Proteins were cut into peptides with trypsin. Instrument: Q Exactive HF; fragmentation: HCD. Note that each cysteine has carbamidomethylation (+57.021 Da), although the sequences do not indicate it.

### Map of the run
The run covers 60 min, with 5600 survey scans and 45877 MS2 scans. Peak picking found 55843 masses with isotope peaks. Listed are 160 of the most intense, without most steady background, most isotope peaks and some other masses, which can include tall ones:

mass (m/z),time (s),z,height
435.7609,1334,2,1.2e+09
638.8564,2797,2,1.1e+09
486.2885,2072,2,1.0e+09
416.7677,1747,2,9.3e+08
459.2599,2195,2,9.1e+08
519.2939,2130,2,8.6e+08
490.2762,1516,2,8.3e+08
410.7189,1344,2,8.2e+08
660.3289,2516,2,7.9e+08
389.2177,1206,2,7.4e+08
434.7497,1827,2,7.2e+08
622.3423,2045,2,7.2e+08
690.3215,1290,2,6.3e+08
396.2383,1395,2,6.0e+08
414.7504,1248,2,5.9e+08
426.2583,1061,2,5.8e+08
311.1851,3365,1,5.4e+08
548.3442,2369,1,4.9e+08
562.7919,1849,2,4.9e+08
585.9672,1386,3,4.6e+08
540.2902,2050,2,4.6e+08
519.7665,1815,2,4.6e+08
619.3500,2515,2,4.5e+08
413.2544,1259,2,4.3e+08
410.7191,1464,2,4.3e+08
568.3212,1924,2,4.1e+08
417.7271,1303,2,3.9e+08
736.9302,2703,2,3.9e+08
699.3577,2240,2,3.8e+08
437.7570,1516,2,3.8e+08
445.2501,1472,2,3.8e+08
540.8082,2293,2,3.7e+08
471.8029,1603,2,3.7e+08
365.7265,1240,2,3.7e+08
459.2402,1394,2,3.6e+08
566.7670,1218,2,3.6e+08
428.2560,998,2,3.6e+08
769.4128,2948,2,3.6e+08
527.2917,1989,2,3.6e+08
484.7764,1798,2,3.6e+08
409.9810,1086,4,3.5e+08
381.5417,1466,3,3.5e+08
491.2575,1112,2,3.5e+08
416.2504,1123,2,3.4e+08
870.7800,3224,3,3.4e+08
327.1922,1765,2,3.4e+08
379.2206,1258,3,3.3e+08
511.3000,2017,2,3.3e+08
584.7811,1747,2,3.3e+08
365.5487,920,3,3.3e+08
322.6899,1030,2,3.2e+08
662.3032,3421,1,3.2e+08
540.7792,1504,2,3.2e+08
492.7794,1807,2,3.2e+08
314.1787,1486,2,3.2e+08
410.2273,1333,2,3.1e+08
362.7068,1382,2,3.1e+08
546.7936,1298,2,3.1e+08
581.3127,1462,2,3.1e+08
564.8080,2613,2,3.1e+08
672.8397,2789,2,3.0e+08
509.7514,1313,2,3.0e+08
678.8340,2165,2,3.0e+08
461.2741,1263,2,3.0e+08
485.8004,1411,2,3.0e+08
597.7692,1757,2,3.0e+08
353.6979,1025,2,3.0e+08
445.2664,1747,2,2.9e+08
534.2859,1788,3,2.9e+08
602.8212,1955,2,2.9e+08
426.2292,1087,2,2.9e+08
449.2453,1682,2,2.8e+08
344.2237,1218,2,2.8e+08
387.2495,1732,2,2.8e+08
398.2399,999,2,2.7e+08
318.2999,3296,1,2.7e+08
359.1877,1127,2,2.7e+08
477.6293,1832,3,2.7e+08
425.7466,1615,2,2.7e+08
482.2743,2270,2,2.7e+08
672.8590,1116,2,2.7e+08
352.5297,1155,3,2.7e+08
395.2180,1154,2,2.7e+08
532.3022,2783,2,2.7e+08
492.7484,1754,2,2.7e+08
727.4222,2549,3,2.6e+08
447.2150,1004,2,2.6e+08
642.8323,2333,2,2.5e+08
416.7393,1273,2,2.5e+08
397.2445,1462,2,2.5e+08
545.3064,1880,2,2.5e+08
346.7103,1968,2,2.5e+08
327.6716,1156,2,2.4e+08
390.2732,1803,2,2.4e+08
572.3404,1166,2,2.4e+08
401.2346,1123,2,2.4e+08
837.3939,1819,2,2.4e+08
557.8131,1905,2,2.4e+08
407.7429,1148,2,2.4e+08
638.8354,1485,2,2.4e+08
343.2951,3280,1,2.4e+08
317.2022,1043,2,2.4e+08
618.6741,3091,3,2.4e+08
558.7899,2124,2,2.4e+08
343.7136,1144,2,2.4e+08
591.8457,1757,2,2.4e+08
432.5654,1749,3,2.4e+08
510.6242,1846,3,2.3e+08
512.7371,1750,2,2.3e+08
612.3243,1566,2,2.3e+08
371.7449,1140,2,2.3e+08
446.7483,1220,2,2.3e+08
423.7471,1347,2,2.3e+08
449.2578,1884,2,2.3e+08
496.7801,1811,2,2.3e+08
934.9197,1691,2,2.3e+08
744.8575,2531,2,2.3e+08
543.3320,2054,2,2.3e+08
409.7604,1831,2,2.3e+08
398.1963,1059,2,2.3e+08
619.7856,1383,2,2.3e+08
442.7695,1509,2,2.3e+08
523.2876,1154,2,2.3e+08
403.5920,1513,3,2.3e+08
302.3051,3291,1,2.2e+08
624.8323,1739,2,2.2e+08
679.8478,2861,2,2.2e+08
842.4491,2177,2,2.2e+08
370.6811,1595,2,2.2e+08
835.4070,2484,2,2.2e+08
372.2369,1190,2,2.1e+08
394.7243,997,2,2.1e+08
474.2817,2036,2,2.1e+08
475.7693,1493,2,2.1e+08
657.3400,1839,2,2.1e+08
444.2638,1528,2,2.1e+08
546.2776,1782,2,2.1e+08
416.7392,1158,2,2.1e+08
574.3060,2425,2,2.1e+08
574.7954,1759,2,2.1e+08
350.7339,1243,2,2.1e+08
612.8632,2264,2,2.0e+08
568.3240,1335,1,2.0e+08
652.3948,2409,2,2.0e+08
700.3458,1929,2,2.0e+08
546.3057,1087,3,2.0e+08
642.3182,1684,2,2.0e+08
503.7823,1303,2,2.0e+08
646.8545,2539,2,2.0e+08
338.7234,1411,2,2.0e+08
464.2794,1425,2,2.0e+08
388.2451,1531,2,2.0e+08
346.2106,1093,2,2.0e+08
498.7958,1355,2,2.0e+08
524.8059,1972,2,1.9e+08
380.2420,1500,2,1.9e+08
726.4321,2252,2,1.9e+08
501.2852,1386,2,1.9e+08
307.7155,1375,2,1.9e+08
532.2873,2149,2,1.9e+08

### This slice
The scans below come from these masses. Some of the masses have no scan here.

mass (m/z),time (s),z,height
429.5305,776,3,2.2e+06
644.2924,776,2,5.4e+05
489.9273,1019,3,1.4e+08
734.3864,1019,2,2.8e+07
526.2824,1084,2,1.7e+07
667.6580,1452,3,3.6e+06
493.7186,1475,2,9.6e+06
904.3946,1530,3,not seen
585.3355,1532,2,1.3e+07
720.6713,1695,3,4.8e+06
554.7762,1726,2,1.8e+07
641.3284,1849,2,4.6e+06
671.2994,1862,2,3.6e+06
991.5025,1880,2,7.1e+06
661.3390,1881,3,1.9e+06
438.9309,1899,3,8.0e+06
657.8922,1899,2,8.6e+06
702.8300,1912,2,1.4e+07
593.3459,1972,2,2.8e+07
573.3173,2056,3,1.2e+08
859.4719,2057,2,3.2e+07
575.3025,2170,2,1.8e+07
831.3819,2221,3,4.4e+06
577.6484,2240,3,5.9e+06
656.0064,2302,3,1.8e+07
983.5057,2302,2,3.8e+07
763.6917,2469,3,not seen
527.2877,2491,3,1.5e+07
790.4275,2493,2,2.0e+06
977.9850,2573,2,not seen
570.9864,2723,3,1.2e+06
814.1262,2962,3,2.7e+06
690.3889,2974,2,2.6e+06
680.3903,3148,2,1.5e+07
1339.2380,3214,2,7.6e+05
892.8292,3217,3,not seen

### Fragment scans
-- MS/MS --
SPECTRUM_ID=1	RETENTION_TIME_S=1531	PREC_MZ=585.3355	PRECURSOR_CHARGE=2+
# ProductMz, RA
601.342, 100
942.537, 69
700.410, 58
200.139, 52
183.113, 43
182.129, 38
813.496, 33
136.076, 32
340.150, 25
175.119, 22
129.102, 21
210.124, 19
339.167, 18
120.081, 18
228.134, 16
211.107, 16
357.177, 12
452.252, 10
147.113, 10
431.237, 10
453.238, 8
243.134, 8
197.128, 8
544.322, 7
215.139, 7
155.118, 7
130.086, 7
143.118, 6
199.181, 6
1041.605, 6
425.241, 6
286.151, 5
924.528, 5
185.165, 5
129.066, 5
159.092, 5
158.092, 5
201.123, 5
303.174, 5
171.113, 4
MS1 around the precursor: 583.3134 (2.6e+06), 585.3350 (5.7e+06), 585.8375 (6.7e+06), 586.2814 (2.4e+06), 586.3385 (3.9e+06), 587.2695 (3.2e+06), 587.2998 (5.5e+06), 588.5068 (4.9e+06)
Putative IDs:
  QVELVGLQQR (99%)
Matched peaks: 175.119 = y1 | 303.174 = y2 | 431.237 = y3 | 544.322 = y4 | 601.342 = y5 | 700.410 = y6 | 813.496 = y7 | 942.537 = y8 | 1041.605 = y9 | 228.134 = b2 | 357.177 = b3 | 158.092 = y1-NH3 | 286.151 = y2-NH3 | 924.528 = y8-H2O | 210.124 = b2-H2O | 211.107 = b2-NH3 | 339.167 = b3-H2O | 340.150 = b3-NH3 | 452.252 = b4-H2O | 453.238 = b4-NH3 | 200.139 = a2 | 143.118 = internal GL-CO | 171.113 = internal GL | 215.139 = internal EL-CO | 243.134 = internal EL

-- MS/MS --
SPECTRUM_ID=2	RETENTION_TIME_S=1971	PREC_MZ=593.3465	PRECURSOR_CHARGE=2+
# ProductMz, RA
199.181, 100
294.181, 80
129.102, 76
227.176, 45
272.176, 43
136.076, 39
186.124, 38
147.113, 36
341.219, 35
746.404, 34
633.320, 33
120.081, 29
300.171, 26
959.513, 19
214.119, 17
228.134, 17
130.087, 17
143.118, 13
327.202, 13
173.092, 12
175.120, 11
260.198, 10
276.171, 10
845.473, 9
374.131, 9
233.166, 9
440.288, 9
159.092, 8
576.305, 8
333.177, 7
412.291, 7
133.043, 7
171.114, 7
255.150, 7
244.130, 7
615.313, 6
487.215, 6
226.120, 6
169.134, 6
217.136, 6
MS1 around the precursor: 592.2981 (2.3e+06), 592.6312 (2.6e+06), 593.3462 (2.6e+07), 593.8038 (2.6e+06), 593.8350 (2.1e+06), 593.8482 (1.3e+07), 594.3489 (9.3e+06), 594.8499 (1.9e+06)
Putative IDs:
  IINVLGSDNKL (50%)
  ILNVLGSDNKL (50%)
Matched peaks for the first candidate: 260.198 = y2 | 576.305 = y5 | 633.320 = y6 | 746.404 = y7 | 845.473 = y8 | 959.513 = y9 | 227.176 = b2 | 341.219 = b3 | 440.288 = b4 | 615.313 = y6-H2O | 199.181 = a2 | 412.291 = a4 | 327.202 = internal INV | 374.131 = internal GSDN

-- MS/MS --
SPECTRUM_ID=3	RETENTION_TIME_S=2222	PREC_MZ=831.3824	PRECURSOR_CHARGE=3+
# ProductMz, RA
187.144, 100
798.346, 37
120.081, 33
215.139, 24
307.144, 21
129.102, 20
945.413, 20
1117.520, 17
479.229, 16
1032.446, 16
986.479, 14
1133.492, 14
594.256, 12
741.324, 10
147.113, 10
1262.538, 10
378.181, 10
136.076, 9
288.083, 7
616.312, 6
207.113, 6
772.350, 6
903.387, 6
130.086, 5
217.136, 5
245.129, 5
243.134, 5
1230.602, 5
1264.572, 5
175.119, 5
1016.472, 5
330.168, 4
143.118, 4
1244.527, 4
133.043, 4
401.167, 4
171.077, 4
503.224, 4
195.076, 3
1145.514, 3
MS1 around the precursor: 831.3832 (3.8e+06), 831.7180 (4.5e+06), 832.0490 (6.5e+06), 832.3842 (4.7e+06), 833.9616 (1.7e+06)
Putative IDs:
  TIDGDLKNEMIETSFGFDTACK (99%)
Matched peaks: 147.113 = y1 | 307.144 = y2 | 378.181 = y3 | 479.229 = y4 | 594.256 = y5 | 741.324 = y6 | 798.346 = y7 | 945.413 = y8 | 1032.446 = y9 | 1133.492 = y10 | 1262.538 = y11 | 215.139 = b2 | 330.168 = b3 | 986.479 = b9 | 1117.520 = b10 | 1230.602 = b11 | 129.102 = y1-H2O | 130.086 = y1-NH3 | 1244.527 = y11-H2O | 187.144 = a2 | 243.134 = internal IE | 288.083 = internal DGD | 401.167 = internal IDGD | 120.081 = imm F | 133.043 = imm C(cam)

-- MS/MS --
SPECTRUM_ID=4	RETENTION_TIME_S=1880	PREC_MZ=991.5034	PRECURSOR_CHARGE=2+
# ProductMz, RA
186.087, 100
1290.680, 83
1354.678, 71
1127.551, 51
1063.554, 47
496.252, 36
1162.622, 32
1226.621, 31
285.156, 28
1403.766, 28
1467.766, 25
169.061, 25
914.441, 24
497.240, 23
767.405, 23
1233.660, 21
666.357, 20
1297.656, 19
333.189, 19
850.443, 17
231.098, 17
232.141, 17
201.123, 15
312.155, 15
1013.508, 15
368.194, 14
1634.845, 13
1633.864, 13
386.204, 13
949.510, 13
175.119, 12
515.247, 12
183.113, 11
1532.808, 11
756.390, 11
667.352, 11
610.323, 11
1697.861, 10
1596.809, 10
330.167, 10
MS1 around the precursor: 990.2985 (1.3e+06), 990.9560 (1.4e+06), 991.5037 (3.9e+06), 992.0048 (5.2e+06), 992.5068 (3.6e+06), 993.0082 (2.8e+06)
Putative IDs:
  GQVTELGAVNVM[+15.9949]TGIYTGR (99%)
Matched peaks: 175.119 = y1 | 232.141 = y2 | 333.189 = y3 | 496.252 = y4 | 666.357 = y6 | 767.405 = y7 | 914.441 = y8 | 1013.508 = y9 | 1127.551 = y10 | 1226.621 = y11 | 1297.656 = y12 | 1354.678 = y13 | 1467.766 = y14 | 1596.809 = y15 | 1697.861 = y16 | 186.087 = b2 | 285.156 = b3 | 386.204 = b4 | 515.247 = b5 | 756.390 = b8 | 850.443 = y8-CH4SO | 949.510 = y9-CH4SO | 1063.554 = y10-CH4SO | 1162.622 = y11-CH4SO | 1233.660 = y12-CH4SO | 1290.680 = y13-CH4SO | 1403.766 = y14-CH4SO | 1532.808 = y15-CH4SO | 1633.864 = y16-CH4SO | 169.061 = b2-NH3 | 368.194 = b4-H2O | 497.240 = b5-H2O | 610.323 = b6-H2O | 183.113 = internal VT-H2O | 201.123 = internal VT | 231.098 = internal TE | 312.155 = internal VTE-H2O | 330.167 = internal VTE

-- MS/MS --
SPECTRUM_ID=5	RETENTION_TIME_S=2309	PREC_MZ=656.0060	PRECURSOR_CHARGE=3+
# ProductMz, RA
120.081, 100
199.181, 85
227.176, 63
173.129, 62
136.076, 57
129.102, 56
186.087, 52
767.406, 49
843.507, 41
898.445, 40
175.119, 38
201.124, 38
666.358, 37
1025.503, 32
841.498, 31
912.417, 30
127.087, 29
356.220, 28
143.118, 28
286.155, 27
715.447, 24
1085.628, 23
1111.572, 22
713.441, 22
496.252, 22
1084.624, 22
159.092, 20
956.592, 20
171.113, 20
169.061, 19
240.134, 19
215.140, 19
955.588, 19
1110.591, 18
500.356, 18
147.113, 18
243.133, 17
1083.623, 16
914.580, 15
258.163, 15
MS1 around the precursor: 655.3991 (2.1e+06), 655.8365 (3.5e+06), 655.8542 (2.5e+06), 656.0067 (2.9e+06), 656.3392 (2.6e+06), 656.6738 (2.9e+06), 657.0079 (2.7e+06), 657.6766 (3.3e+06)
Compared with scan 4, this peptide measures about 16.00 Da lighter. Shared peaks include scan 4's b2, y1, y4, y6 and y7. Moved by the same mass: scan 4's y8 to 898.445.
Putative IDs:
  GQVTELGAVNVMTGIYTGR (90%)
Matched peaks: 175.119 = y1 | 496.252 = y4 | 666.358 = y6 | 767.406 = y7 | 898.445 = y8 | 186.087 = b2 | 169.061 = b2-NH3 | 136.076 = imm Y

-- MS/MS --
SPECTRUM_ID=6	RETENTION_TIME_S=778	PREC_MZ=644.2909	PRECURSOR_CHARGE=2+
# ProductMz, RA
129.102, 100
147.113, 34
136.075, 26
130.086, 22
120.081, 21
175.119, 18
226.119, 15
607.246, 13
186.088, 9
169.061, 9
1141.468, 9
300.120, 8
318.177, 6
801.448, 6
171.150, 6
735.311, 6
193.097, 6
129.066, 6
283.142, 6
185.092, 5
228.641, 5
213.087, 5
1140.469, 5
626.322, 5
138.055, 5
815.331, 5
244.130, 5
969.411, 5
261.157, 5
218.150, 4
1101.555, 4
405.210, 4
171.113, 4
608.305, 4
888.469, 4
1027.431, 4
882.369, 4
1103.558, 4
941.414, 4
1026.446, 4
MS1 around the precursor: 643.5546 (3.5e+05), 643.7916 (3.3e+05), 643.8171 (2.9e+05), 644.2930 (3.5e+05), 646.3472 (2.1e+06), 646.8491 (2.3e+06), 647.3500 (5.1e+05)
Putative IDs:
  GYRDDQFSGNK picked at isotope +1 (99%)
Matched peaks: 147.113 = y1 | 261.157 = y2 | 318.177 = y3 | 405.210 = y4 | 607.246 = b5 | 735.311 = b6 | 882.369 = b7 | 969.411 = b8 | 1026.446 = b9 | 1140.469 = b10 | 129.102 = y1-H2O | 130.086 = y1-NH3 | 244.130 = y2-NH3 | 193.097 = a2 | 941.414 = a8 | 120.081 = imm F | 136.075 = imm Y | 1141.468 = b10 isotope

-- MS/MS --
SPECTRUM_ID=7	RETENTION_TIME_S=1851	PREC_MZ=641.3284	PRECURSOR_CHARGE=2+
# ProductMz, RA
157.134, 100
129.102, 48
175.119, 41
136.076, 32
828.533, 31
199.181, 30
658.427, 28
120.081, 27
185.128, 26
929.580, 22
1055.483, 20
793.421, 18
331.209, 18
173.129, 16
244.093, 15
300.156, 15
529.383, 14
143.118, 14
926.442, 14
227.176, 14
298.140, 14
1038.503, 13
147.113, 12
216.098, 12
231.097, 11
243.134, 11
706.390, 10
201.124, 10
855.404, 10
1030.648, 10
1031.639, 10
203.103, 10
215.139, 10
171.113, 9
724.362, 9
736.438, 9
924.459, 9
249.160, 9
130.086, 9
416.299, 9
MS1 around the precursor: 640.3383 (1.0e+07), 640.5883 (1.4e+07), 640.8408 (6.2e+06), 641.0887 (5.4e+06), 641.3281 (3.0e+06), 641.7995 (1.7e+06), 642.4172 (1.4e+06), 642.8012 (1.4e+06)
Putative IDs:
  LLEAMEAYSVR (99%)
Matched peaks: 175.119 = y1 | 724.362 = y6 | 855.404 = y7 | 926.442 = y8 | 1055.483 = y9 | 227.176 = b2 | 199.181 = a2 | 136.076 = imm Y
Further peaks fit a co-eluting peptide: AIDALEGMKGDNADETTGIEIIKR, charge 4, m/z 640.83; its peaks: 185.128 = b2 | 300.156 = b3 | 416.299 = y3 | 529.383 = y4 | 658.427 = y5 | 828.533 = y7 | 929.580 = y8

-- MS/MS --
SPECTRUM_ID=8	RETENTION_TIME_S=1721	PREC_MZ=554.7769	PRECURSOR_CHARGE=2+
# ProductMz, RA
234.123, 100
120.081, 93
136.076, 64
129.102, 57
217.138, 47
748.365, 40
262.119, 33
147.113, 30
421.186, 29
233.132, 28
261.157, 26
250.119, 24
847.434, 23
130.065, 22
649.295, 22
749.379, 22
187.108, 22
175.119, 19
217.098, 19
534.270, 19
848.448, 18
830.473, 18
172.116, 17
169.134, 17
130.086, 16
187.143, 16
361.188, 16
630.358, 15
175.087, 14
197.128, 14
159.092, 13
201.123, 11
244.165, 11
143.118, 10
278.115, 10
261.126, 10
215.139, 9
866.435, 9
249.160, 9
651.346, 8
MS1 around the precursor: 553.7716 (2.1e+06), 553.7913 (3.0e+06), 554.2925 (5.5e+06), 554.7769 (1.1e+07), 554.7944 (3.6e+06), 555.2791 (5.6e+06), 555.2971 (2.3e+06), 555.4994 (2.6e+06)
Putative IDs:
  NFVVDICGGK (99%)
Matched peaks: 147.113 = y1 | 261.157 = y3 | 421.186 = y4 | 534.270 = y5 | 649.295 = y6 | 748.365 = y7 | 847.434 = y8 | 262.119 = b2 | 361.188 = b3 | 129.102 = y1-H2O | 130.086 = y1-NH3 | 187.108 = y2-NH3 | 234.123 = a2 | 120.081 = imm F

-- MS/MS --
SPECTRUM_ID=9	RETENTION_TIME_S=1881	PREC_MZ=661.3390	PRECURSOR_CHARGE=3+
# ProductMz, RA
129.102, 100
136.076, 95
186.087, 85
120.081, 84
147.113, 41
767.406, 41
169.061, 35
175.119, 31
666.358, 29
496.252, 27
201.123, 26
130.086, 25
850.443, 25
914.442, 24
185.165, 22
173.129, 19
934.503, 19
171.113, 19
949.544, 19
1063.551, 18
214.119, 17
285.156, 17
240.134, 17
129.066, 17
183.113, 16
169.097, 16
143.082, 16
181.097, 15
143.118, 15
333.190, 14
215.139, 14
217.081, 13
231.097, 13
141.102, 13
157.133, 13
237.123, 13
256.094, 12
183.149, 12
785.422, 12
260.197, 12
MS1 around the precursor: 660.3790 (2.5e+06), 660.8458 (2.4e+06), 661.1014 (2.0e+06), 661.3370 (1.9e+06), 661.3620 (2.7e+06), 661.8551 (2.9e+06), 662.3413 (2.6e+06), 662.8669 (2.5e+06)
The same neutral mass as scan 4, in a different charge state and at about the same time. Recurring here: that scan's b2, b3, y1, y3, y4, y6, y7 and y8.
Putative IDs:
  GQVTELGAVNVM[+15.9949]TGIYTGR (90%)
Matched peaks: 175.119 = y1 | 333.190 = y3 | 496.252 = y4 | 666.358 = y6 | 767.406 = y7 | 914.442 = y8 | 186.087 = b2 | 285.156 = b3 | 850.443 = y8-CH4SO | 1063.551 = y10-CH4SO | 169.061 = b2-NH3 | 136.076 = imm Y

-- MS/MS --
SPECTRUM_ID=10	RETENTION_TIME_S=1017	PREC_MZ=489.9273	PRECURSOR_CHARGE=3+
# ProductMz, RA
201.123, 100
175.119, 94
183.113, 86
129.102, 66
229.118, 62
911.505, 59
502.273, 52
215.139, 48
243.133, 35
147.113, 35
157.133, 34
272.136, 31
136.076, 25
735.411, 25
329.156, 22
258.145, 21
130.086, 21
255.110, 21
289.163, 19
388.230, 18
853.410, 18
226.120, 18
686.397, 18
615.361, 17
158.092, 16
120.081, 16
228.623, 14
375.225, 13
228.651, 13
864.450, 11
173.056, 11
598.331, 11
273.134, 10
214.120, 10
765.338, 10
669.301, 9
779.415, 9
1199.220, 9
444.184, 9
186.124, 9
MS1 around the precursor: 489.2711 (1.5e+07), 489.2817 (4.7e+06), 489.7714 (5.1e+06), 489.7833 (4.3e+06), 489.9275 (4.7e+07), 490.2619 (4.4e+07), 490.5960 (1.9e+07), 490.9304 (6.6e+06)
Putative IDs:
  LDGDRPQALNVNR (99%)
Matched peaks: 175.119 = y1 | 289.163 = y2 | 388.230 = y3 | 502.273 = y4 | 615.361 = y5 | 686.397 = y6 | 911.505 = y8 | 229.118 = b2 | 853.410 = b8 | 158.092 = y1-NH3 | 272.136 = y2-NH3 | 598.331 = y5-NH3 | 201.123 = a2 | 258.145 = a3 | 173.056 = internal DG | 186.124 = internal NV-CO | 214.120 = internal NV | 226.120 = internal PQ | 329.156 = internal GDR | 444.184 = internal DGDR

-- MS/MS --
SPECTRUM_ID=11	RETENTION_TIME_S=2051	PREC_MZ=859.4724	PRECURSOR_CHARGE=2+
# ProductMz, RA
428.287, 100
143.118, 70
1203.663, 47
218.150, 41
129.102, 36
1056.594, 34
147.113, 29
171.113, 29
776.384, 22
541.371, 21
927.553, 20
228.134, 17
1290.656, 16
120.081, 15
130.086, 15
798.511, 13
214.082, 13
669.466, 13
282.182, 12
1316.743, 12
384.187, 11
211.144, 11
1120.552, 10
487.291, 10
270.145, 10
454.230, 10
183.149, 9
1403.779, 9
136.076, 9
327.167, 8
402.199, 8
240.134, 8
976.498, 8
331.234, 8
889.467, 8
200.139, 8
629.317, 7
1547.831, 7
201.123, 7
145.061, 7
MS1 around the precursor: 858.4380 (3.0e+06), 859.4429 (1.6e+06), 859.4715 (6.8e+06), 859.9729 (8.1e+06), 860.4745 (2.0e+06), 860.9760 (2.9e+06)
Putative IDs:
  GIGSSLFEEEKLPLAK (99%)
Matched peaks: 147.113 = y1 | 218.150 = y2 | 331.234 = y3 | 428.287 = y4 | 541.371 = y5 | 669.466 = y6 | 798.511 = y7 | 927.553 = y8 | 1056.594 = y9 | 1203.663 = y10 | 1316.743 = y11 | 1403.779 = y12 | 1547.831 = y14 | 171.113 = b2 | 228.134 = b3 | 402.199 = b5 | 1290.656 = b12 | 129.102 = y1-H2O | 130.086 = y1-NH3 | 201.123 = y2-NH3 | 384.187 = b5-H2O | 143.118 = a2 | 200.139 = a3 | 145.061 = internal GS | 183.149 = internal LP-CO | 211.144 = internal LP | 282.182 = internal PLA | 120.081 = imm F

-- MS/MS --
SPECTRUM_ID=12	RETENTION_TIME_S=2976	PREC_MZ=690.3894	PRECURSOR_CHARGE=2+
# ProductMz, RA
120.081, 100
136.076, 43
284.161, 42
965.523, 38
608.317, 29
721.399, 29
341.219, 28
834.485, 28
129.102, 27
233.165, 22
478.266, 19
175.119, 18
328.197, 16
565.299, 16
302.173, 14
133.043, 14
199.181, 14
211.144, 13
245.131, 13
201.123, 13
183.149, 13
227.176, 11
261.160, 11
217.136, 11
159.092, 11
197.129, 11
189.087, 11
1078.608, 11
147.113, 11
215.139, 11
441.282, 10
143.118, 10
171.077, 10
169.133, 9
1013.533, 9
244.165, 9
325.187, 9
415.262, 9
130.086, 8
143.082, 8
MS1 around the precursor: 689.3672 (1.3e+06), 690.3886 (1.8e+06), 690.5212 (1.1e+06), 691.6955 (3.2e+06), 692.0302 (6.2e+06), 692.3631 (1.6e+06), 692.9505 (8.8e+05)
Putative IDs:
  STLIMLISAFAGR (99%)
Matched peaks: 175.119 = y1 | 608.317 = y6 | 721.399 = y7 | 834.485 = y8 | 965.523 = y9 | 1078.608 = y10 | 189.087 = b2 | 302.173 = b3 | 171.077 = b2-H2O | 284.161 = b3-H2O | 197.129 = internal TL-H2O | 199.181 = internal LI-CO | 201.123 = internal IS | 215.139 = internal TL | 217.136 = internal IM-CO | 227.176 = internal LI | 245.131 = internal IM | 120.081 = imm F

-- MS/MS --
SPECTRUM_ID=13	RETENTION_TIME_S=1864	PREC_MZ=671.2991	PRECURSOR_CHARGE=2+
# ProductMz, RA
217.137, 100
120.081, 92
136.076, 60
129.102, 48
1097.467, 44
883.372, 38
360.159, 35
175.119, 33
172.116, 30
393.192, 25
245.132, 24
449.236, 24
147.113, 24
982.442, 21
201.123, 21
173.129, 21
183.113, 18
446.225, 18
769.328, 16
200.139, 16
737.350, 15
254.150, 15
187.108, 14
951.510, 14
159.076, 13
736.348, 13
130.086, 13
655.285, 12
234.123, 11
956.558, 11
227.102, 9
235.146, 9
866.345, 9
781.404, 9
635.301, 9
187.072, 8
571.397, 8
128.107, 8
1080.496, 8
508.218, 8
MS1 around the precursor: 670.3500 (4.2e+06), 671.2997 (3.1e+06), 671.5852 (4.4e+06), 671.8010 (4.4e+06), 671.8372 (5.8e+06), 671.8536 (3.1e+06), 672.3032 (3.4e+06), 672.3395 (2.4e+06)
Putative IDs:
  MLDVNNFDSMR (99%)
Matched peaks: 175.119 = y1 | 393.192 = y3 | 508.218 = y4 | 655.285 = y5 | 769.328 = y6 | 883.372 = y7 | 982.442 = y8 | 1097.467 = y9 | 245.132 = b2 | 360.159 = b3 | 866.345 = y7-NH3 | 217.137 = a2 | 120.081 = imm F

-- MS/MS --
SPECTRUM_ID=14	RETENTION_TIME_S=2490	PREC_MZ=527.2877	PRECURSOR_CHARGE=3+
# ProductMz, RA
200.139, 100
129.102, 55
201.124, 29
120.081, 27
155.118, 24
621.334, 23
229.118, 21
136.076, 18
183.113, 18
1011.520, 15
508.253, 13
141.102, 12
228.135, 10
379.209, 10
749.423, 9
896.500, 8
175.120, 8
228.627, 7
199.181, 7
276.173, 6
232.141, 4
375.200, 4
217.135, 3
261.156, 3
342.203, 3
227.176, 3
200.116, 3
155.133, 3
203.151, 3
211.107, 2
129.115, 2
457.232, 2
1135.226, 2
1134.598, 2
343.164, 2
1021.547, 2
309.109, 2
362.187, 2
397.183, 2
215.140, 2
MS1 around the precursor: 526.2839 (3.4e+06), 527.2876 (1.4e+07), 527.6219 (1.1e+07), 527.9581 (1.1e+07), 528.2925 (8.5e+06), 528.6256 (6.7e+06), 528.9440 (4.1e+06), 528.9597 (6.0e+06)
Putative IDs:
  NIDLIDFKLEFGR (99%)
Matched peaks: 175.120 = y1 | 232.141 = y2 | 379.209 = y3 | 508.253 = y4 | 621.334 = y5 | 896.500 = y7 | 1011.520 = y8 | 228.135 = b2 | 343.164 = b3 | 362.187 = y3-NH3 | 211.107 = b2-NH3 | 200.139 = a2 | 199.181 = internal LI-CO | 201.124 = internal ID-CO | 227.176 = internal LI | 229.118 = internal ID | 276.173 = internal FK | 342.203 = internal IDL | 457.232 = internal DLID | 120.081 = imm F | 129.115 = imm R

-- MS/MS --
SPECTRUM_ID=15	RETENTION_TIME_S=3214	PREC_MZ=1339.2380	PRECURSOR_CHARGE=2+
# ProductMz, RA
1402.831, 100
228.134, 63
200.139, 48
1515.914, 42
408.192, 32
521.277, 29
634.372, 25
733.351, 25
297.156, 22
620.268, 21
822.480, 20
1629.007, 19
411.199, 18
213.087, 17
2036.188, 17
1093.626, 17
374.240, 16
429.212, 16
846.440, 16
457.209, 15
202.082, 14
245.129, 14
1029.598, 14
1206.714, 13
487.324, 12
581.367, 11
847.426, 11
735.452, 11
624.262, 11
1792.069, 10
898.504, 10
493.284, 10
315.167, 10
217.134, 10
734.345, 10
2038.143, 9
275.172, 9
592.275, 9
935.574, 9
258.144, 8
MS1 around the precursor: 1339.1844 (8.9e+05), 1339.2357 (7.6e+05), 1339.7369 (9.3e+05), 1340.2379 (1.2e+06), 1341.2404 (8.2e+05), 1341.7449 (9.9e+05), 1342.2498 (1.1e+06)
Putative IDs:
  NLSNPDPFYILPVLSALSTFIVQK picked at isotope +1 (99%)
Matched peaks: 275.172 = y2 | 374.240 = y3 | 487.324 = y4 | 735.452 = y6 | 822.480 = y7 | 1093.626 = y10 | 1206.714 = y11 | 1402.831 = y13 | 1515.914 = y14 | 1629.007 = y15 | 1792.069 = y16 | 2036.188 = y18 | 228.134 = b2 | 315.167 = b3 | 429.212 = b4 | 258.144 = y2-NH3 | 297.156 = b3-H2O | 411.199 = b4-H2O | 624.262 = b6-NH3 | 200.139 = a2 | 202.082 = internal SN | 213.087 = internal PD | 217.134 = internal PF-CO | 245.129 = internal PF | 408.192 = internal PFY | 457.209 = internal PDPF | 521.277 = internal PFYI | 581.367 = internal PVLSAL

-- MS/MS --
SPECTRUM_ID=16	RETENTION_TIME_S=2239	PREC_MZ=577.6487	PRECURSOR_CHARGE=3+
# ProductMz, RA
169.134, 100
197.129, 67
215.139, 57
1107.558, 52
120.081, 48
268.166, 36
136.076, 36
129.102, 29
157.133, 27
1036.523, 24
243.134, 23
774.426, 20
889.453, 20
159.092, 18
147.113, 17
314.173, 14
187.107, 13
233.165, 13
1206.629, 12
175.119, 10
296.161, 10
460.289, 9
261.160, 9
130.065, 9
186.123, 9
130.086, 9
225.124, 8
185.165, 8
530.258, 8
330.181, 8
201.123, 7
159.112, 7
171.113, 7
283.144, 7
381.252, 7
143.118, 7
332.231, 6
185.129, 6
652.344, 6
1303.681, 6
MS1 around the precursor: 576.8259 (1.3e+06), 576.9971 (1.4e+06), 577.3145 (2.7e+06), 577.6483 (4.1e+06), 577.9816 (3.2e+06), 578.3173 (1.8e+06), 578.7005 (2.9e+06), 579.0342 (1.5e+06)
Putative IDs: unknown

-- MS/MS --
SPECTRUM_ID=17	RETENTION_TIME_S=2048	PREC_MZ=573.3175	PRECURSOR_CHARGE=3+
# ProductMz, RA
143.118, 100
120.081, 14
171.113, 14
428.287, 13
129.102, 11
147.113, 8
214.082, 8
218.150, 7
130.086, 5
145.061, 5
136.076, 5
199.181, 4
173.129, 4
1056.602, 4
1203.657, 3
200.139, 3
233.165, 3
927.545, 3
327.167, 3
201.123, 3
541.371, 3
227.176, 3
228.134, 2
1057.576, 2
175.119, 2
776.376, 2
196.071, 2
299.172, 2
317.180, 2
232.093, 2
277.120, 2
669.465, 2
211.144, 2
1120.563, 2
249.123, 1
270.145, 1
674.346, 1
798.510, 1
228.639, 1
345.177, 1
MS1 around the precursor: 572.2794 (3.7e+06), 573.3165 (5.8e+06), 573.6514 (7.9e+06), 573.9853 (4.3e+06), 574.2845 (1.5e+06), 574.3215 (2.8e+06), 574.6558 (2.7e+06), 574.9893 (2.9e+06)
Same neutral mass as scan 11, at another charge and at about the same time. The peaks in common include that scan's y2, y4, y5, y6, y7, y8, y9 and y10.
Putative IDs:
  GIGSSLFEEEKLPLAK (99%)
Matched peaks: 147.113 = y1 | 218.150 = y2 | 428.287 = y4 | 541.371 = y5 | 669.465 = y6 | 798.510 = y7 | 927.545 = y8 | 1056.602 = y9 | 1203.657 = y10 | 171.113 = b2 | 228.134 = b3 | 129.102 = y1-H2O | 130.086 = y1-NH3 | 201.123 = y2-NH3 | 143.118 = a2 | 200.139 = a3 | 145.061 = internal GS | 211.144 = internal LP | 214.082 = internal GSS-H2O | 232.093 = internal GSS | 249.123 = internal FE-CO | 277.120 = internal FE | 345.177 = internal IGSS | 120.081 = imm F

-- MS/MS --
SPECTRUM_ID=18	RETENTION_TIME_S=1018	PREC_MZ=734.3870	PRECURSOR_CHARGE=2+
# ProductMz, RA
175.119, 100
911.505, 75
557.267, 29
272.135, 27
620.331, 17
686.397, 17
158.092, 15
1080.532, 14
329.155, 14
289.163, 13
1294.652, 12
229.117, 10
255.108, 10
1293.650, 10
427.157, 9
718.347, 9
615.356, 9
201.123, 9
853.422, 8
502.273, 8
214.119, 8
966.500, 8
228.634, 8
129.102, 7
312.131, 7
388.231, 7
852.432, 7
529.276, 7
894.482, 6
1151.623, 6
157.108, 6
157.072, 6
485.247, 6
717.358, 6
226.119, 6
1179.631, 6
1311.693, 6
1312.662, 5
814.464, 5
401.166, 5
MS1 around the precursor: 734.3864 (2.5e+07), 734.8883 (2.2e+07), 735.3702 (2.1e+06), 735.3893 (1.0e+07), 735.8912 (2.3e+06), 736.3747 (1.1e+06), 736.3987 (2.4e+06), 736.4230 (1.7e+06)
The same neutral mass as scan 10, at another charge and at about the same time. Recurring here: scan 10's b8, y1, y2, y3, y4, y5, y6 and y8.
Putative IDs:
  LDGDRPQALNVNR (99%)
Matched peaks: 175.119 = y1 | 289.163 = y2 | 388.231 = y3 | 502.273 = y4 | 615.356 = y5 | 686.397 = y6 | 911.505 = y8 | 620.331 = y11²⁺ | 229.117 = b2 | 401.166 = b4 | 557.267 = b5 | 853.422 = b8 | 966.500 = b9 | 1080.532 = b10 | 1293.650 = b12 | 157.108 = y1-H2O | 158.092 = y1-NH3 | 272.135 = y2-NH3 | 485.247 = y4-NH3 | 894.482 = y8-NH3 | 201.123 = a2 | 529.276 = a5 | 214.119 = internal NV | 226.119 = internal PQ | 329.155 = internal GDR | 1294.652 = b12 isotope

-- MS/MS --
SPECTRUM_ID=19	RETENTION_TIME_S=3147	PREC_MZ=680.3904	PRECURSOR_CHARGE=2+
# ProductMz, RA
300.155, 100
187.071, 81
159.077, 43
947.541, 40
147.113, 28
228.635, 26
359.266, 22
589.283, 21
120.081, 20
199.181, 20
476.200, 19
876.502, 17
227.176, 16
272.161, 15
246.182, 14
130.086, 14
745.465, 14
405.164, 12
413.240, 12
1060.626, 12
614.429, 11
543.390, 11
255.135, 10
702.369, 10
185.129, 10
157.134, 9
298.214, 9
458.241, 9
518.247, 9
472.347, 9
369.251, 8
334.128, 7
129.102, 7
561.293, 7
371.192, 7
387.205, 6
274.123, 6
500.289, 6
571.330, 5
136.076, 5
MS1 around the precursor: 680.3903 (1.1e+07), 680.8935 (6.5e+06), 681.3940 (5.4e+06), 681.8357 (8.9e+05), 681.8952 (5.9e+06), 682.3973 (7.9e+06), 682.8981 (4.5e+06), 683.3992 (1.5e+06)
Putative IDs:
  DALIAMMAAILVK (99%)
Matched peaks: 147.113 = y1 | 246.182 = y2 | 359.266 = y3 | 472.347 = y4 | 543.390 = y5 | 614.429 = y6 | 745.465 = y7 | 876.502 = y8 | 947.541 = y9 | 1060.626 = y10 | 187.071 = b2 | 300.155 = b3 | 413.240 = b4 | 129.102 = y1-H2O | 130.086 = y1-NH3 | 159.077 = a2 | 272.161 = a3 | 157.134 = internal AL-CO | 185.129 = internal AL | 199.181 = internal LI-CO | 227.176 = internal LI | 274.123 = internal MAA | 298.214 = internal ALI | 334.128 = internal AMM | 369.251 = internal ALIA | 387.205 = internal MAAI | 405.164 = internal AMMA

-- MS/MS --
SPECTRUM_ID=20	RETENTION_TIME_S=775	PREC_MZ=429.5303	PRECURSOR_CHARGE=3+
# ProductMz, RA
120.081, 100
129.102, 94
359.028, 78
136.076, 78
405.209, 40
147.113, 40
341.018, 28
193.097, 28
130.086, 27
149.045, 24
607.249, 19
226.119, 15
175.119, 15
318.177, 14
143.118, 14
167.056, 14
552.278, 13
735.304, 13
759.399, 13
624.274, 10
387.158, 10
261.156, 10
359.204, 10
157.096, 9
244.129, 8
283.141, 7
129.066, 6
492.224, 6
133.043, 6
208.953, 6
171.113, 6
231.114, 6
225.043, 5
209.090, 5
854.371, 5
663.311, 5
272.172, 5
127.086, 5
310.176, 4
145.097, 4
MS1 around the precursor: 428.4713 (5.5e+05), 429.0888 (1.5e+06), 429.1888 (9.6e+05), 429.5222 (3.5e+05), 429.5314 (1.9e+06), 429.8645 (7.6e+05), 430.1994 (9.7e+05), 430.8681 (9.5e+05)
Putative IDs:
  GYRDDQFSGNK (99%)
Matched peaks: 147.113 = y1 | 261.156 = y2 | 318.177 = y3 | 405.209 = y4 | 552.278 = y5 | 492.224 = b4 | 607.249 = b5 | 735.304 = b6 | 129.102 = y1-H2O | 130.086 = y1-NH3 | 244.129 = y2-NH3 | 663.311 = y6-NH3 | 193.097 = a2 | 120.081 = imm F | 136.076 = imm Y

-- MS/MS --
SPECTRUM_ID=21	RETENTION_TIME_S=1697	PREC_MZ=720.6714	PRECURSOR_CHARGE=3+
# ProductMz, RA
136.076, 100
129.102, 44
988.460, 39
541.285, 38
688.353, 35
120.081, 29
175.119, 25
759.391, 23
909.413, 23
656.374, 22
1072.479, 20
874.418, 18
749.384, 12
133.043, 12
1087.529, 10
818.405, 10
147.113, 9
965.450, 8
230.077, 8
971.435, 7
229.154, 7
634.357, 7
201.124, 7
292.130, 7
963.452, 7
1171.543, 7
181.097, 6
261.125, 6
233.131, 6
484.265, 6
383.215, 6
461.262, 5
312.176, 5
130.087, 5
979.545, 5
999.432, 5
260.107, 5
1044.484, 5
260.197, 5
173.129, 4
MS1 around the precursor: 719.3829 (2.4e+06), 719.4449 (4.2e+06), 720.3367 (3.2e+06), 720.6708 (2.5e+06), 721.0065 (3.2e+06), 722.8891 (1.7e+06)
Putative IDs: unassigned

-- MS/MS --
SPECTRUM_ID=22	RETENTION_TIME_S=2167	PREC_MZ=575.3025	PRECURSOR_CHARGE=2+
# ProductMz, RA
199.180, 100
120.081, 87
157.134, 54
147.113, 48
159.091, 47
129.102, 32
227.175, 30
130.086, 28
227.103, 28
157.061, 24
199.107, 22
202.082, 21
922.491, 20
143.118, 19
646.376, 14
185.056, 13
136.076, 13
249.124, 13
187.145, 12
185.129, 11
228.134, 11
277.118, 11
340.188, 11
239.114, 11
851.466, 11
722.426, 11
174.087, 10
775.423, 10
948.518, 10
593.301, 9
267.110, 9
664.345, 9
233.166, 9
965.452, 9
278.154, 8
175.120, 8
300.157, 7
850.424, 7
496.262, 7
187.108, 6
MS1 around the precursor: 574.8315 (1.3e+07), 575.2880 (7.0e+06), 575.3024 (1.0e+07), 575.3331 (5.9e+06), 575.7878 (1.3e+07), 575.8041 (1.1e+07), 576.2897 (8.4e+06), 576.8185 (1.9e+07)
Putative IDs:
  SNPEILAFMK (99%)
Matched peaks: 147.113 = y1 | 278.154 = y2 | 496.262 = y4 | 722.426 = y6 | 851.466 = y7 | 948.518 = y8 | 202.082 = b2 | 129.102 = y1-H2O | 130.086 = y1-NH3 | 185.056 = b2-NH3 | 174.087 = a2 | 340.188 = internal PEI | 120.081 = imm F
Further peaks fit a co-eluting peptide: AIDWAAFAER, charge 2, m/z 575.29; its peaks: 175.120 = y1 | 185.129 = b2 | 300.157 = b3 | 593.301 = y5 | 664.345 = y6 | 850.424 = y7 | 965.452 = y8

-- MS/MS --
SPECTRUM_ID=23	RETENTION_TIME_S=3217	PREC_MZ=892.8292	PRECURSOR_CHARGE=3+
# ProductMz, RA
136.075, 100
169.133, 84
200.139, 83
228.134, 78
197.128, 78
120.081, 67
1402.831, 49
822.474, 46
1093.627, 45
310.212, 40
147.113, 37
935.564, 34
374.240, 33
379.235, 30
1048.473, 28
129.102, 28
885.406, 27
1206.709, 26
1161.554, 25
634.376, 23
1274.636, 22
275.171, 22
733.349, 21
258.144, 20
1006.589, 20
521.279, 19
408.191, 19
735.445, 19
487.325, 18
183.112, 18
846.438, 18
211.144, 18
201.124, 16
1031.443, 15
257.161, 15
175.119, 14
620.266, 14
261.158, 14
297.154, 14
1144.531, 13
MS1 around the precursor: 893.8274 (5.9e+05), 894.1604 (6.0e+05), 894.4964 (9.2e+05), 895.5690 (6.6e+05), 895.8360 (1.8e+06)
Putative IDs:
  NLSNPDPFYILPVLSALSTFIVQK (99%)
Matched peaks: 147.113 = y1 | 275.171 = y2 | 374.240 = y3 | 487.325 = y4 | 735.445 = y6 | 822.474 = y7 | 935.564 = y8 | 1006.589 = y9 | 1093.627 = y10 | 1206.709 = y11 | 1402.831 = y13 | 228.134 = b2 | 885.406 = b8 | 1048.473 = b9 | 1161.554 = b10 | 1274.636 = b11 | 129.102 = y1-H2O | 257.161 = y2-H2O | 258.144 = y2-NH3 | 297.154 = b3-H2O | 1031.443 = b9-NH3 | 1144.531 = b10-NH3 | 200.139 = a2 | 169.133 = internal PV-CO | 183.112 = internal LS-H2O | 197.128 = internal PV | 201.124 = internal LS | 211.144 = internal LP | 261.158 = internal FI | 310.212 = internal LPV | 408.191 = internal PFY | 521.279 = internal PFYI | 120.081 = imm F | 136.075 = imm Y

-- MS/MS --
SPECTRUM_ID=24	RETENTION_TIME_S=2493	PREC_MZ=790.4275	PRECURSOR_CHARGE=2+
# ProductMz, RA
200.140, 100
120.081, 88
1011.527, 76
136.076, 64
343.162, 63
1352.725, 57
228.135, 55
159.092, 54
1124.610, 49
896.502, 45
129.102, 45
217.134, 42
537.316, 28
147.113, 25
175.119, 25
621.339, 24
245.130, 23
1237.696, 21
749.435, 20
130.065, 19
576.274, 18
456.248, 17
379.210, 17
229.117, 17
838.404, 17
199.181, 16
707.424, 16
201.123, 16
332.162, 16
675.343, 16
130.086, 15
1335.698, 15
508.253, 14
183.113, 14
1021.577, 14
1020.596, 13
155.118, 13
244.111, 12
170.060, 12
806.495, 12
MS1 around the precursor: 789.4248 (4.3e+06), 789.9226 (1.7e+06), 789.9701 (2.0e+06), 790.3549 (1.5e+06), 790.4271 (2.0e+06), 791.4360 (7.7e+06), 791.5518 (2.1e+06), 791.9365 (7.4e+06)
Same neutral mass as scan 14, in a different charge state and at about the same time. Recurring here: scan 14's b2, b3, y1, y3, y4, y5, y7 and y8.
Putative IDs:
  NIDLIDFKLEFGR (99%)
Matched peaks: 175.119 = y1 | 379.210 = y3 | 508.253 = y4 | 621.339 = y5 | 749.435 = y6 | 896.502 = y7 | 1011.527 = y8 | 1124.610 = y9 | 1237.696 = y10 | 1352.725 = y11 | 228.135 = b2 | 343.162 = b3 | 456.248 = b4 | 1335.698 = y11-NH3 | 200.140 = a2 | 201.123 = internal ID-CO | 229.117 = internal ID | 120.081 = imm F

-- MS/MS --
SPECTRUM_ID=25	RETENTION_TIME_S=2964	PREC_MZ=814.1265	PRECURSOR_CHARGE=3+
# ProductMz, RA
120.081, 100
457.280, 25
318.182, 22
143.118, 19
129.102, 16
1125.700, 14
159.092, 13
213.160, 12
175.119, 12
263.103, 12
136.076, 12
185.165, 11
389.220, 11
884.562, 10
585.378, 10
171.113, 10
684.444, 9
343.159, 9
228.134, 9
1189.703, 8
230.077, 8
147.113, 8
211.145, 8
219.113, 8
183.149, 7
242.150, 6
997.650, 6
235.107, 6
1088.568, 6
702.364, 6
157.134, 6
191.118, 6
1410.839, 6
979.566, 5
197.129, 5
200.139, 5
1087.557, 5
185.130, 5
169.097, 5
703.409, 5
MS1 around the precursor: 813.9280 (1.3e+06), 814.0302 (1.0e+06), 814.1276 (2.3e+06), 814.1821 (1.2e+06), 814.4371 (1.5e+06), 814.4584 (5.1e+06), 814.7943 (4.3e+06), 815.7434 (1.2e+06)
Putative IDs:
  GLFALDNLWDGLGALTVVKPNVK (99%)
Matched peaks: 147.113 = y1 | 457.280 = y4 | 585.378 = y5 | 684.444 = y6 | 884.562 = y8 | 997.650 = y9 | 1125.700 = y11 | 1410.839 = y14 | 171.113 = b2 | 318.182 = b3 | 389.220 = b4 | 129.102 = y1-H2O | 143.118 = a2 | 157.134 = internal AL-CO | 185.130 = internal AL | 191.118 = internal FA-CO | 200.139 = internal NL-CO | 219.113 = internal FA | 228.134 = internal NL | 230.077 = internal DN | 242.150 = internal LGA | 120.081 = imm F | 159.092 = imm W

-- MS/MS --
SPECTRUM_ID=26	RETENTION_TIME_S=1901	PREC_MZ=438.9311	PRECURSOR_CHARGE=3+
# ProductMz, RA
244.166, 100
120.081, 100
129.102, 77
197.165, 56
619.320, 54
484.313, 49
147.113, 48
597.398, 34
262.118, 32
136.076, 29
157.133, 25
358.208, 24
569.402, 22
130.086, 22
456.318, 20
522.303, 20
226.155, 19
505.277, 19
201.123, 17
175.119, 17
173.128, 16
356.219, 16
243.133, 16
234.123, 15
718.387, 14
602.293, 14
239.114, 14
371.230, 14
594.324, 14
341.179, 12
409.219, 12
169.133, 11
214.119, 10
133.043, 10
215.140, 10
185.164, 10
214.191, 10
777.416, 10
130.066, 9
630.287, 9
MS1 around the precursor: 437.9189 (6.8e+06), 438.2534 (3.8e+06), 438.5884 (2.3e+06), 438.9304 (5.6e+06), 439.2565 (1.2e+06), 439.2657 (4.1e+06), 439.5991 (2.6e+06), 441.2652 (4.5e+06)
Putative IDs:
  KIEILVNFNPK (99%)
Matched peaks: 147.113 = y1 | 244.166 = y2 | 358.208 = y3 | 505.277 = y4 | 619.320 = y5 | 718.387 = y6 | 371.230 = b3 | 484.313 = b4 | 597.398 = b5 | 129.102 = y1-H2O | 130.086 = y1-NH3 | 226.155 = y2-H2O | 341.179 = y3-NH3 | 602.293 = y5-NH3 | 214.191 = a2 | 456.318 = a4 | 569.402 = a5 | 214.119 = internal VN | 215.140 = internal IE-CO | 234.123 = internal NF-CO | 243.133 = internal IE | 262.118 = internal NF | 356.219 = internal IEI | 120.081 = imm F

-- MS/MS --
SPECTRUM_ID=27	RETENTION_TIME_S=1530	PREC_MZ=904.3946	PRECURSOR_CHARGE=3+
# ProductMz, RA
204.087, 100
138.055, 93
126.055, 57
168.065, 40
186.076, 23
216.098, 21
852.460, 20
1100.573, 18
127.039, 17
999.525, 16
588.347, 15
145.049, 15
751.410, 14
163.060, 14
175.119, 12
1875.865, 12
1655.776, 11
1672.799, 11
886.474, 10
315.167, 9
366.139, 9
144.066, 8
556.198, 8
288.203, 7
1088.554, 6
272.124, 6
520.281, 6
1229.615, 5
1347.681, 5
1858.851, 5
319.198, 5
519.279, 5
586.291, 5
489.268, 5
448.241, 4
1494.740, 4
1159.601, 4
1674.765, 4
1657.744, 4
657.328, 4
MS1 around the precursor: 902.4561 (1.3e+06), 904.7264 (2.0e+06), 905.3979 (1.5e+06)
Putative IDs:
  QSNNETFTYSNVIR, glycosylated (about 1038 Da of glycan, composition uncertain) (90%)
Matched peaks: 175.119 = y1 | 288.203 = y2 | 588.347 = y5 | 751.410 = y6 | 852.460 = y7 | 999.525 = y8 | 1100.573 = y9 | 1229.615 = y10 | 216.098 = b2 | 556.198 = b5-NH3 | 138.055 = oxonium HexNAc fragment | 144.066 = oxonium HexNAc fragment | 168.065 = oxonium HexNAc-2H2O | 186.076 = oxonium HexNAc-H2O | 204.087 = oxonium HexNAc | 366.139 = oxonium HexHexNAc | 1672.799 = Y0 | 1875.865 = Y1

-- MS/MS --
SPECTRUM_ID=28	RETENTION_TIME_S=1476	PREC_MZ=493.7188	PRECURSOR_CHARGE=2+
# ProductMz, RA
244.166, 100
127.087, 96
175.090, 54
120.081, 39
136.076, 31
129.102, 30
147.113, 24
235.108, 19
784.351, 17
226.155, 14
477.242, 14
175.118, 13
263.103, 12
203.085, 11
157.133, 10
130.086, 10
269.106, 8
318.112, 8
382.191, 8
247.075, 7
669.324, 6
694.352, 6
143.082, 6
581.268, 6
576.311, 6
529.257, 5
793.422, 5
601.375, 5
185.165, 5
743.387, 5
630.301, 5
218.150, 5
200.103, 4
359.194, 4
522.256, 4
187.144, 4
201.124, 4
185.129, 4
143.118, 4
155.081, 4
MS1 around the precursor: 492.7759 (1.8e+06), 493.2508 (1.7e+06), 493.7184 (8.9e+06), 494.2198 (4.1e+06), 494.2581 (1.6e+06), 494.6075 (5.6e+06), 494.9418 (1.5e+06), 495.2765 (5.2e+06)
Putative IDs:
  AMDFYDPK (99%)
Matched peaks: 147.113 = y1 | 244.166 = y2 | 359.194 = y3 | 522.256 = y4 | 669.324 = y5 | 784.351 = y6 | 203.085 = b2 | 318.112 = b3 | 129.102 = y1-H2O | 130.086 = y1-NH3 | 226.155 = y2-H2O | 175.090 = a2 | 235.108 = internal DF-CO | 247.075 = internal MD | 263.103 = internal DF | 120.081 = imm F | 136.076 = imm Y
Further peaks fit a co-eluting peptide: SQIHDIVLVGGSTR, charge 3, m/z 494.61; its peaks: 175.118 = y1 | 477.242 = y5 | 576.311 = y6 | 581.268 = b5 | 694.352 = b6 | 793.422 = b7

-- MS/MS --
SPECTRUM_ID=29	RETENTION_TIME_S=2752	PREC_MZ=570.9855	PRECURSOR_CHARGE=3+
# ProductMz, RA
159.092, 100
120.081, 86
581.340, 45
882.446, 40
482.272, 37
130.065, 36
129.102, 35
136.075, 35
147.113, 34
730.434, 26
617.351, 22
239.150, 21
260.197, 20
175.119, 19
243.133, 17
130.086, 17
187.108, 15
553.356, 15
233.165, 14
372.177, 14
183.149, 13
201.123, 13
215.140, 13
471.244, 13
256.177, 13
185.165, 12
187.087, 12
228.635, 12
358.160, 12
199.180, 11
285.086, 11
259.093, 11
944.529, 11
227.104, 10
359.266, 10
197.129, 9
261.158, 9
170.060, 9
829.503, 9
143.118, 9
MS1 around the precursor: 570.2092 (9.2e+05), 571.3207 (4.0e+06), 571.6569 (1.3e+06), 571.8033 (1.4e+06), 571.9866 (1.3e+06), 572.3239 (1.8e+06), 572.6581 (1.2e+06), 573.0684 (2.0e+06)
Putative IDs:
  VRPEVWDVLEEVIK (99%)
Matched peaks: 147.113 = y1 | 260.197 = y2 | 359.266 = y3 | 617.351 = y5 | 730.434 = y6 | 829.503 = y7 | 944.529 = y8 | 256.177 = b2 | 482.272 = b4 | 581.340 = b5 | 882.446 = b7 | 129.102 = y1-H2O | 130.086 = y1-NH3 | 239.150 = b2-NH3 | 120.081 = b2-NH3²⁺ | 215.140 = internal LE-CO | 227.104 = internal PE | 243.133 = internal LE | 259.093 = internal EE | 358.160 = internal EEV | 372.177 = internal LEE | 471.244 = internal VLEE | 159.092 = imm W

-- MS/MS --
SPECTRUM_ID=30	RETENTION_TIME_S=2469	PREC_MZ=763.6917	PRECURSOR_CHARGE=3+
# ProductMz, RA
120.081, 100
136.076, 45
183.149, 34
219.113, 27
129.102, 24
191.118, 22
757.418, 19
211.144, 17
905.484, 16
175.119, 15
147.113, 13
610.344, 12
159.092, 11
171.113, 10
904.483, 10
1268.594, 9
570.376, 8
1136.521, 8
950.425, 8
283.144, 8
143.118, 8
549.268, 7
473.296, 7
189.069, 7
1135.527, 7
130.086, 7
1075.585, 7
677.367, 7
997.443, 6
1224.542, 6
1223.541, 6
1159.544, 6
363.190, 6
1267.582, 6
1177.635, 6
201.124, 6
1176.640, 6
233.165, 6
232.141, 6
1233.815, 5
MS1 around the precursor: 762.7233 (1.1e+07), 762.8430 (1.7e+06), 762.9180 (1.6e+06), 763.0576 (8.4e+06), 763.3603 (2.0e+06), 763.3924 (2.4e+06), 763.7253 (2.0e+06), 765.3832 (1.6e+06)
Putative IDs:
  FATPIFDGATMDDLDKWTDK picked at isotope +2 (90%)
Matched peaks: 147.113 = y1 | 363.190 = y3 | 549.268 = y4 | 1135.527 = y9 | 219.113 = b2 | 677.367 = b6 | 129.102 = y1-H2O | 130.086 = y1-NH3 | 191.118 = a2 | 183.149 = internal PI-CO | 211.144 = internal PI | 120.081 = imm F | 159.092 = imm W | 1136.521 = y9 isotope

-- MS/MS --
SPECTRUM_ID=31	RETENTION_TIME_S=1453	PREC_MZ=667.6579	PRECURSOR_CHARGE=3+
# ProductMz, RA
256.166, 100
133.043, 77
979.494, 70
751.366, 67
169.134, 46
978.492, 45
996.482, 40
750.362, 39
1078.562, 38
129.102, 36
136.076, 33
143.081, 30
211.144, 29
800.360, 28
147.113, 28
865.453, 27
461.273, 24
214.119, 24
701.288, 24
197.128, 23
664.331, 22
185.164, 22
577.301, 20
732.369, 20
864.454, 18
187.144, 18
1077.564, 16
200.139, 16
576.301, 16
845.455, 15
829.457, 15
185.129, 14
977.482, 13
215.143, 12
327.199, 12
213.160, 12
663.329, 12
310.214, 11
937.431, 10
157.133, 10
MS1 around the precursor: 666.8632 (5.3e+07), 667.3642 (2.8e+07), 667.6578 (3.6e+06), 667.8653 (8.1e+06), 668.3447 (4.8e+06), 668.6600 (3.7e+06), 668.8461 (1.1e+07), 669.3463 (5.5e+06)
Putative IDs:
  KATVACTLCPVVCGSSYK (90%)
Matched peaks: 147.113 = y1 | 701.288 = y6 | 800.360 = y7 | 996.482 = y9 | 200.139 = b2 | 732.369 = b7 | 845.455 = b8 | 129.102 = y1-H2O | 750.362 = b14-H2O²⁺ | 133.043 = imm C(cam) | 136.076 = imm Y

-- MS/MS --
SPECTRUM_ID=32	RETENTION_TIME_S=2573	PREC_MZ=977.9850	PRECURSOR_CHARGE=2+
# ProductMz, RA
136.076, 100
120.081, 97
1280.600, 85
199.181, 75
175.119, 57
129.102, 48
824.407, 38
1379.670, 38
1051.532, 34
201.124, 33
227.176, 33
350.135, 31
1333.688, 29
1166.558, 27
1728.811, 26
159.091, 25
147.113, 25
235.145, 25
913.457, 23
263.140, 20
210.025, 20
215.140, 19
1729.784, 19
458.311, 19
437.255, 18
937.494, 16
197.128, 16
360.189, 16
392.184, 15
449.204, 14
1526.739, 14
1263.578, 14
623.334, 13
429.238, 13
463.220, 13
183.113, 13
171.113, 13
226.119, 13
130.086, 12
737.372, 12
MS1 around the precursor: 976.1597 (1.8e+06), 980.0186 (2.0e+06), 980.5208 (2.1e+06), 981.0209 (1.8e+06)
Putative IDs:
  LISDFVNDNLSNWYVR (99%)
Matched peaks: 175.119 = y1 | 437.255 = y3 | 623.334 = y4 | 737.372 = y5 | 824.407 = y6 | 937.494 = y7 | 1051.532 = y8 | 1166.558 = y9 | 1280.600 = y10 | 1379.670 = y11 | 1526.739 = y12 | 1728.811 = y14 | 227.176 = b2 | 429.238 = b4 | 1263.578 = y10-NH3 | 199.181 = a2 | 183.113 = internal IS-H2O | 201.124 = internal IS | 235.145 = internal YV-CO | 263.140 = internal YV | 350.135 = internal SDF | 449.204 = internal SDFV | 463.220 = internal ISDF | 120.081 = imm F | 136.076 = imm Y | 159.091 = imm W

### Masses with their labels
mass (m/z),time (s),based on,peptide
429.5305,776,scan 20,GYRDDQFSGNK
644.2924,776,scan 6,GYRDDQFSGNK picked at isotope +1
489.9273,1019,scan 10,LDGDRPQALNVNR
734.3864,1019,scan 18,LDGDRPQALNVNR
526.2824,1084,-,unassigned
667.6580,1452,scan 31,KATVACTLCPVVCGSSYK
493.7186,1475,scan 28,AMDFYDPK
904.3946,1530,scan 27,"QSNNETFTYSNVIR with an N-glycan of about 1038 Da, composition not settled"
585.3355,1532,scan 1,QVELVGLQQR
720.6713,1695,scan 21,unassigned
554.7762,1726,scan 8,NFVVDICGGK
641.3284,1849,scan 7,LLEAMEAYSVR
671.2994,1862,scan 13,MLDVNNFDSMR
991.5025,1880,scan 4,GQVTELGAVNVM[+15.9949]TGIYTGR
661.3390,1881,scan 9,GQVTELGAVNVM[+15.9949]TGIYTGR
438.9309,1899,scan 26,KIEILVNFNPK
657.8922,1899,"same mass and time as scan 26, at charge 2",KIEILVNFNPK
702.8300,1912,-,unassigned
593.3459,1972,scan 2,IINVLGSDNKL (I or L uncertain)
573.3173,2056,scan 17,GIGSSLFEEEKLPLAK
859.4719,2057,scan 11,GIGSSLFEEEKLPLAK
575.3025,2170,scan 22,SNPEILAFMK
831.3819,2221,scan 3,TIDGDLKNEMIETSFGFDTACK
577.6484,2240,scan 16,unassigned
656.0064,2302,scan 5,GQVTELGAVNVMTGIYTGR
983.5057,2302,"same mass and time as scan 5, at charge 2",GQVTELGAVNVMTGIYTGR
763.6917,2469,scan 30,FATPIFDGATMDDLDKWTDK picked at isotope +2
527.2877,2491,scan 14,NIDLIDFKLEFGR
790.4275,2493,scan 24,NIDLIDFKLEFGR
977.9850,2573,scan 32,LISDFVNDNLSNWYVR
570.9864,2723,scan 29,VRPEVWDVLEEVIK
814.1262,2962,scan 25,GLFALDNLWDGLGALTVVKPNVK
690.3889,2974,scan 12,STLIMLISAFAGR
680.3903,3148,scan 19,DALIAMMAAILVK
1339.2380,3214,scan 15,NLSNPDPFYILPVLSALSTFIVQK picked at isotope +1
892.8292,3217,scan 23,NLSNPDPFYILPVLSALSTFIVQK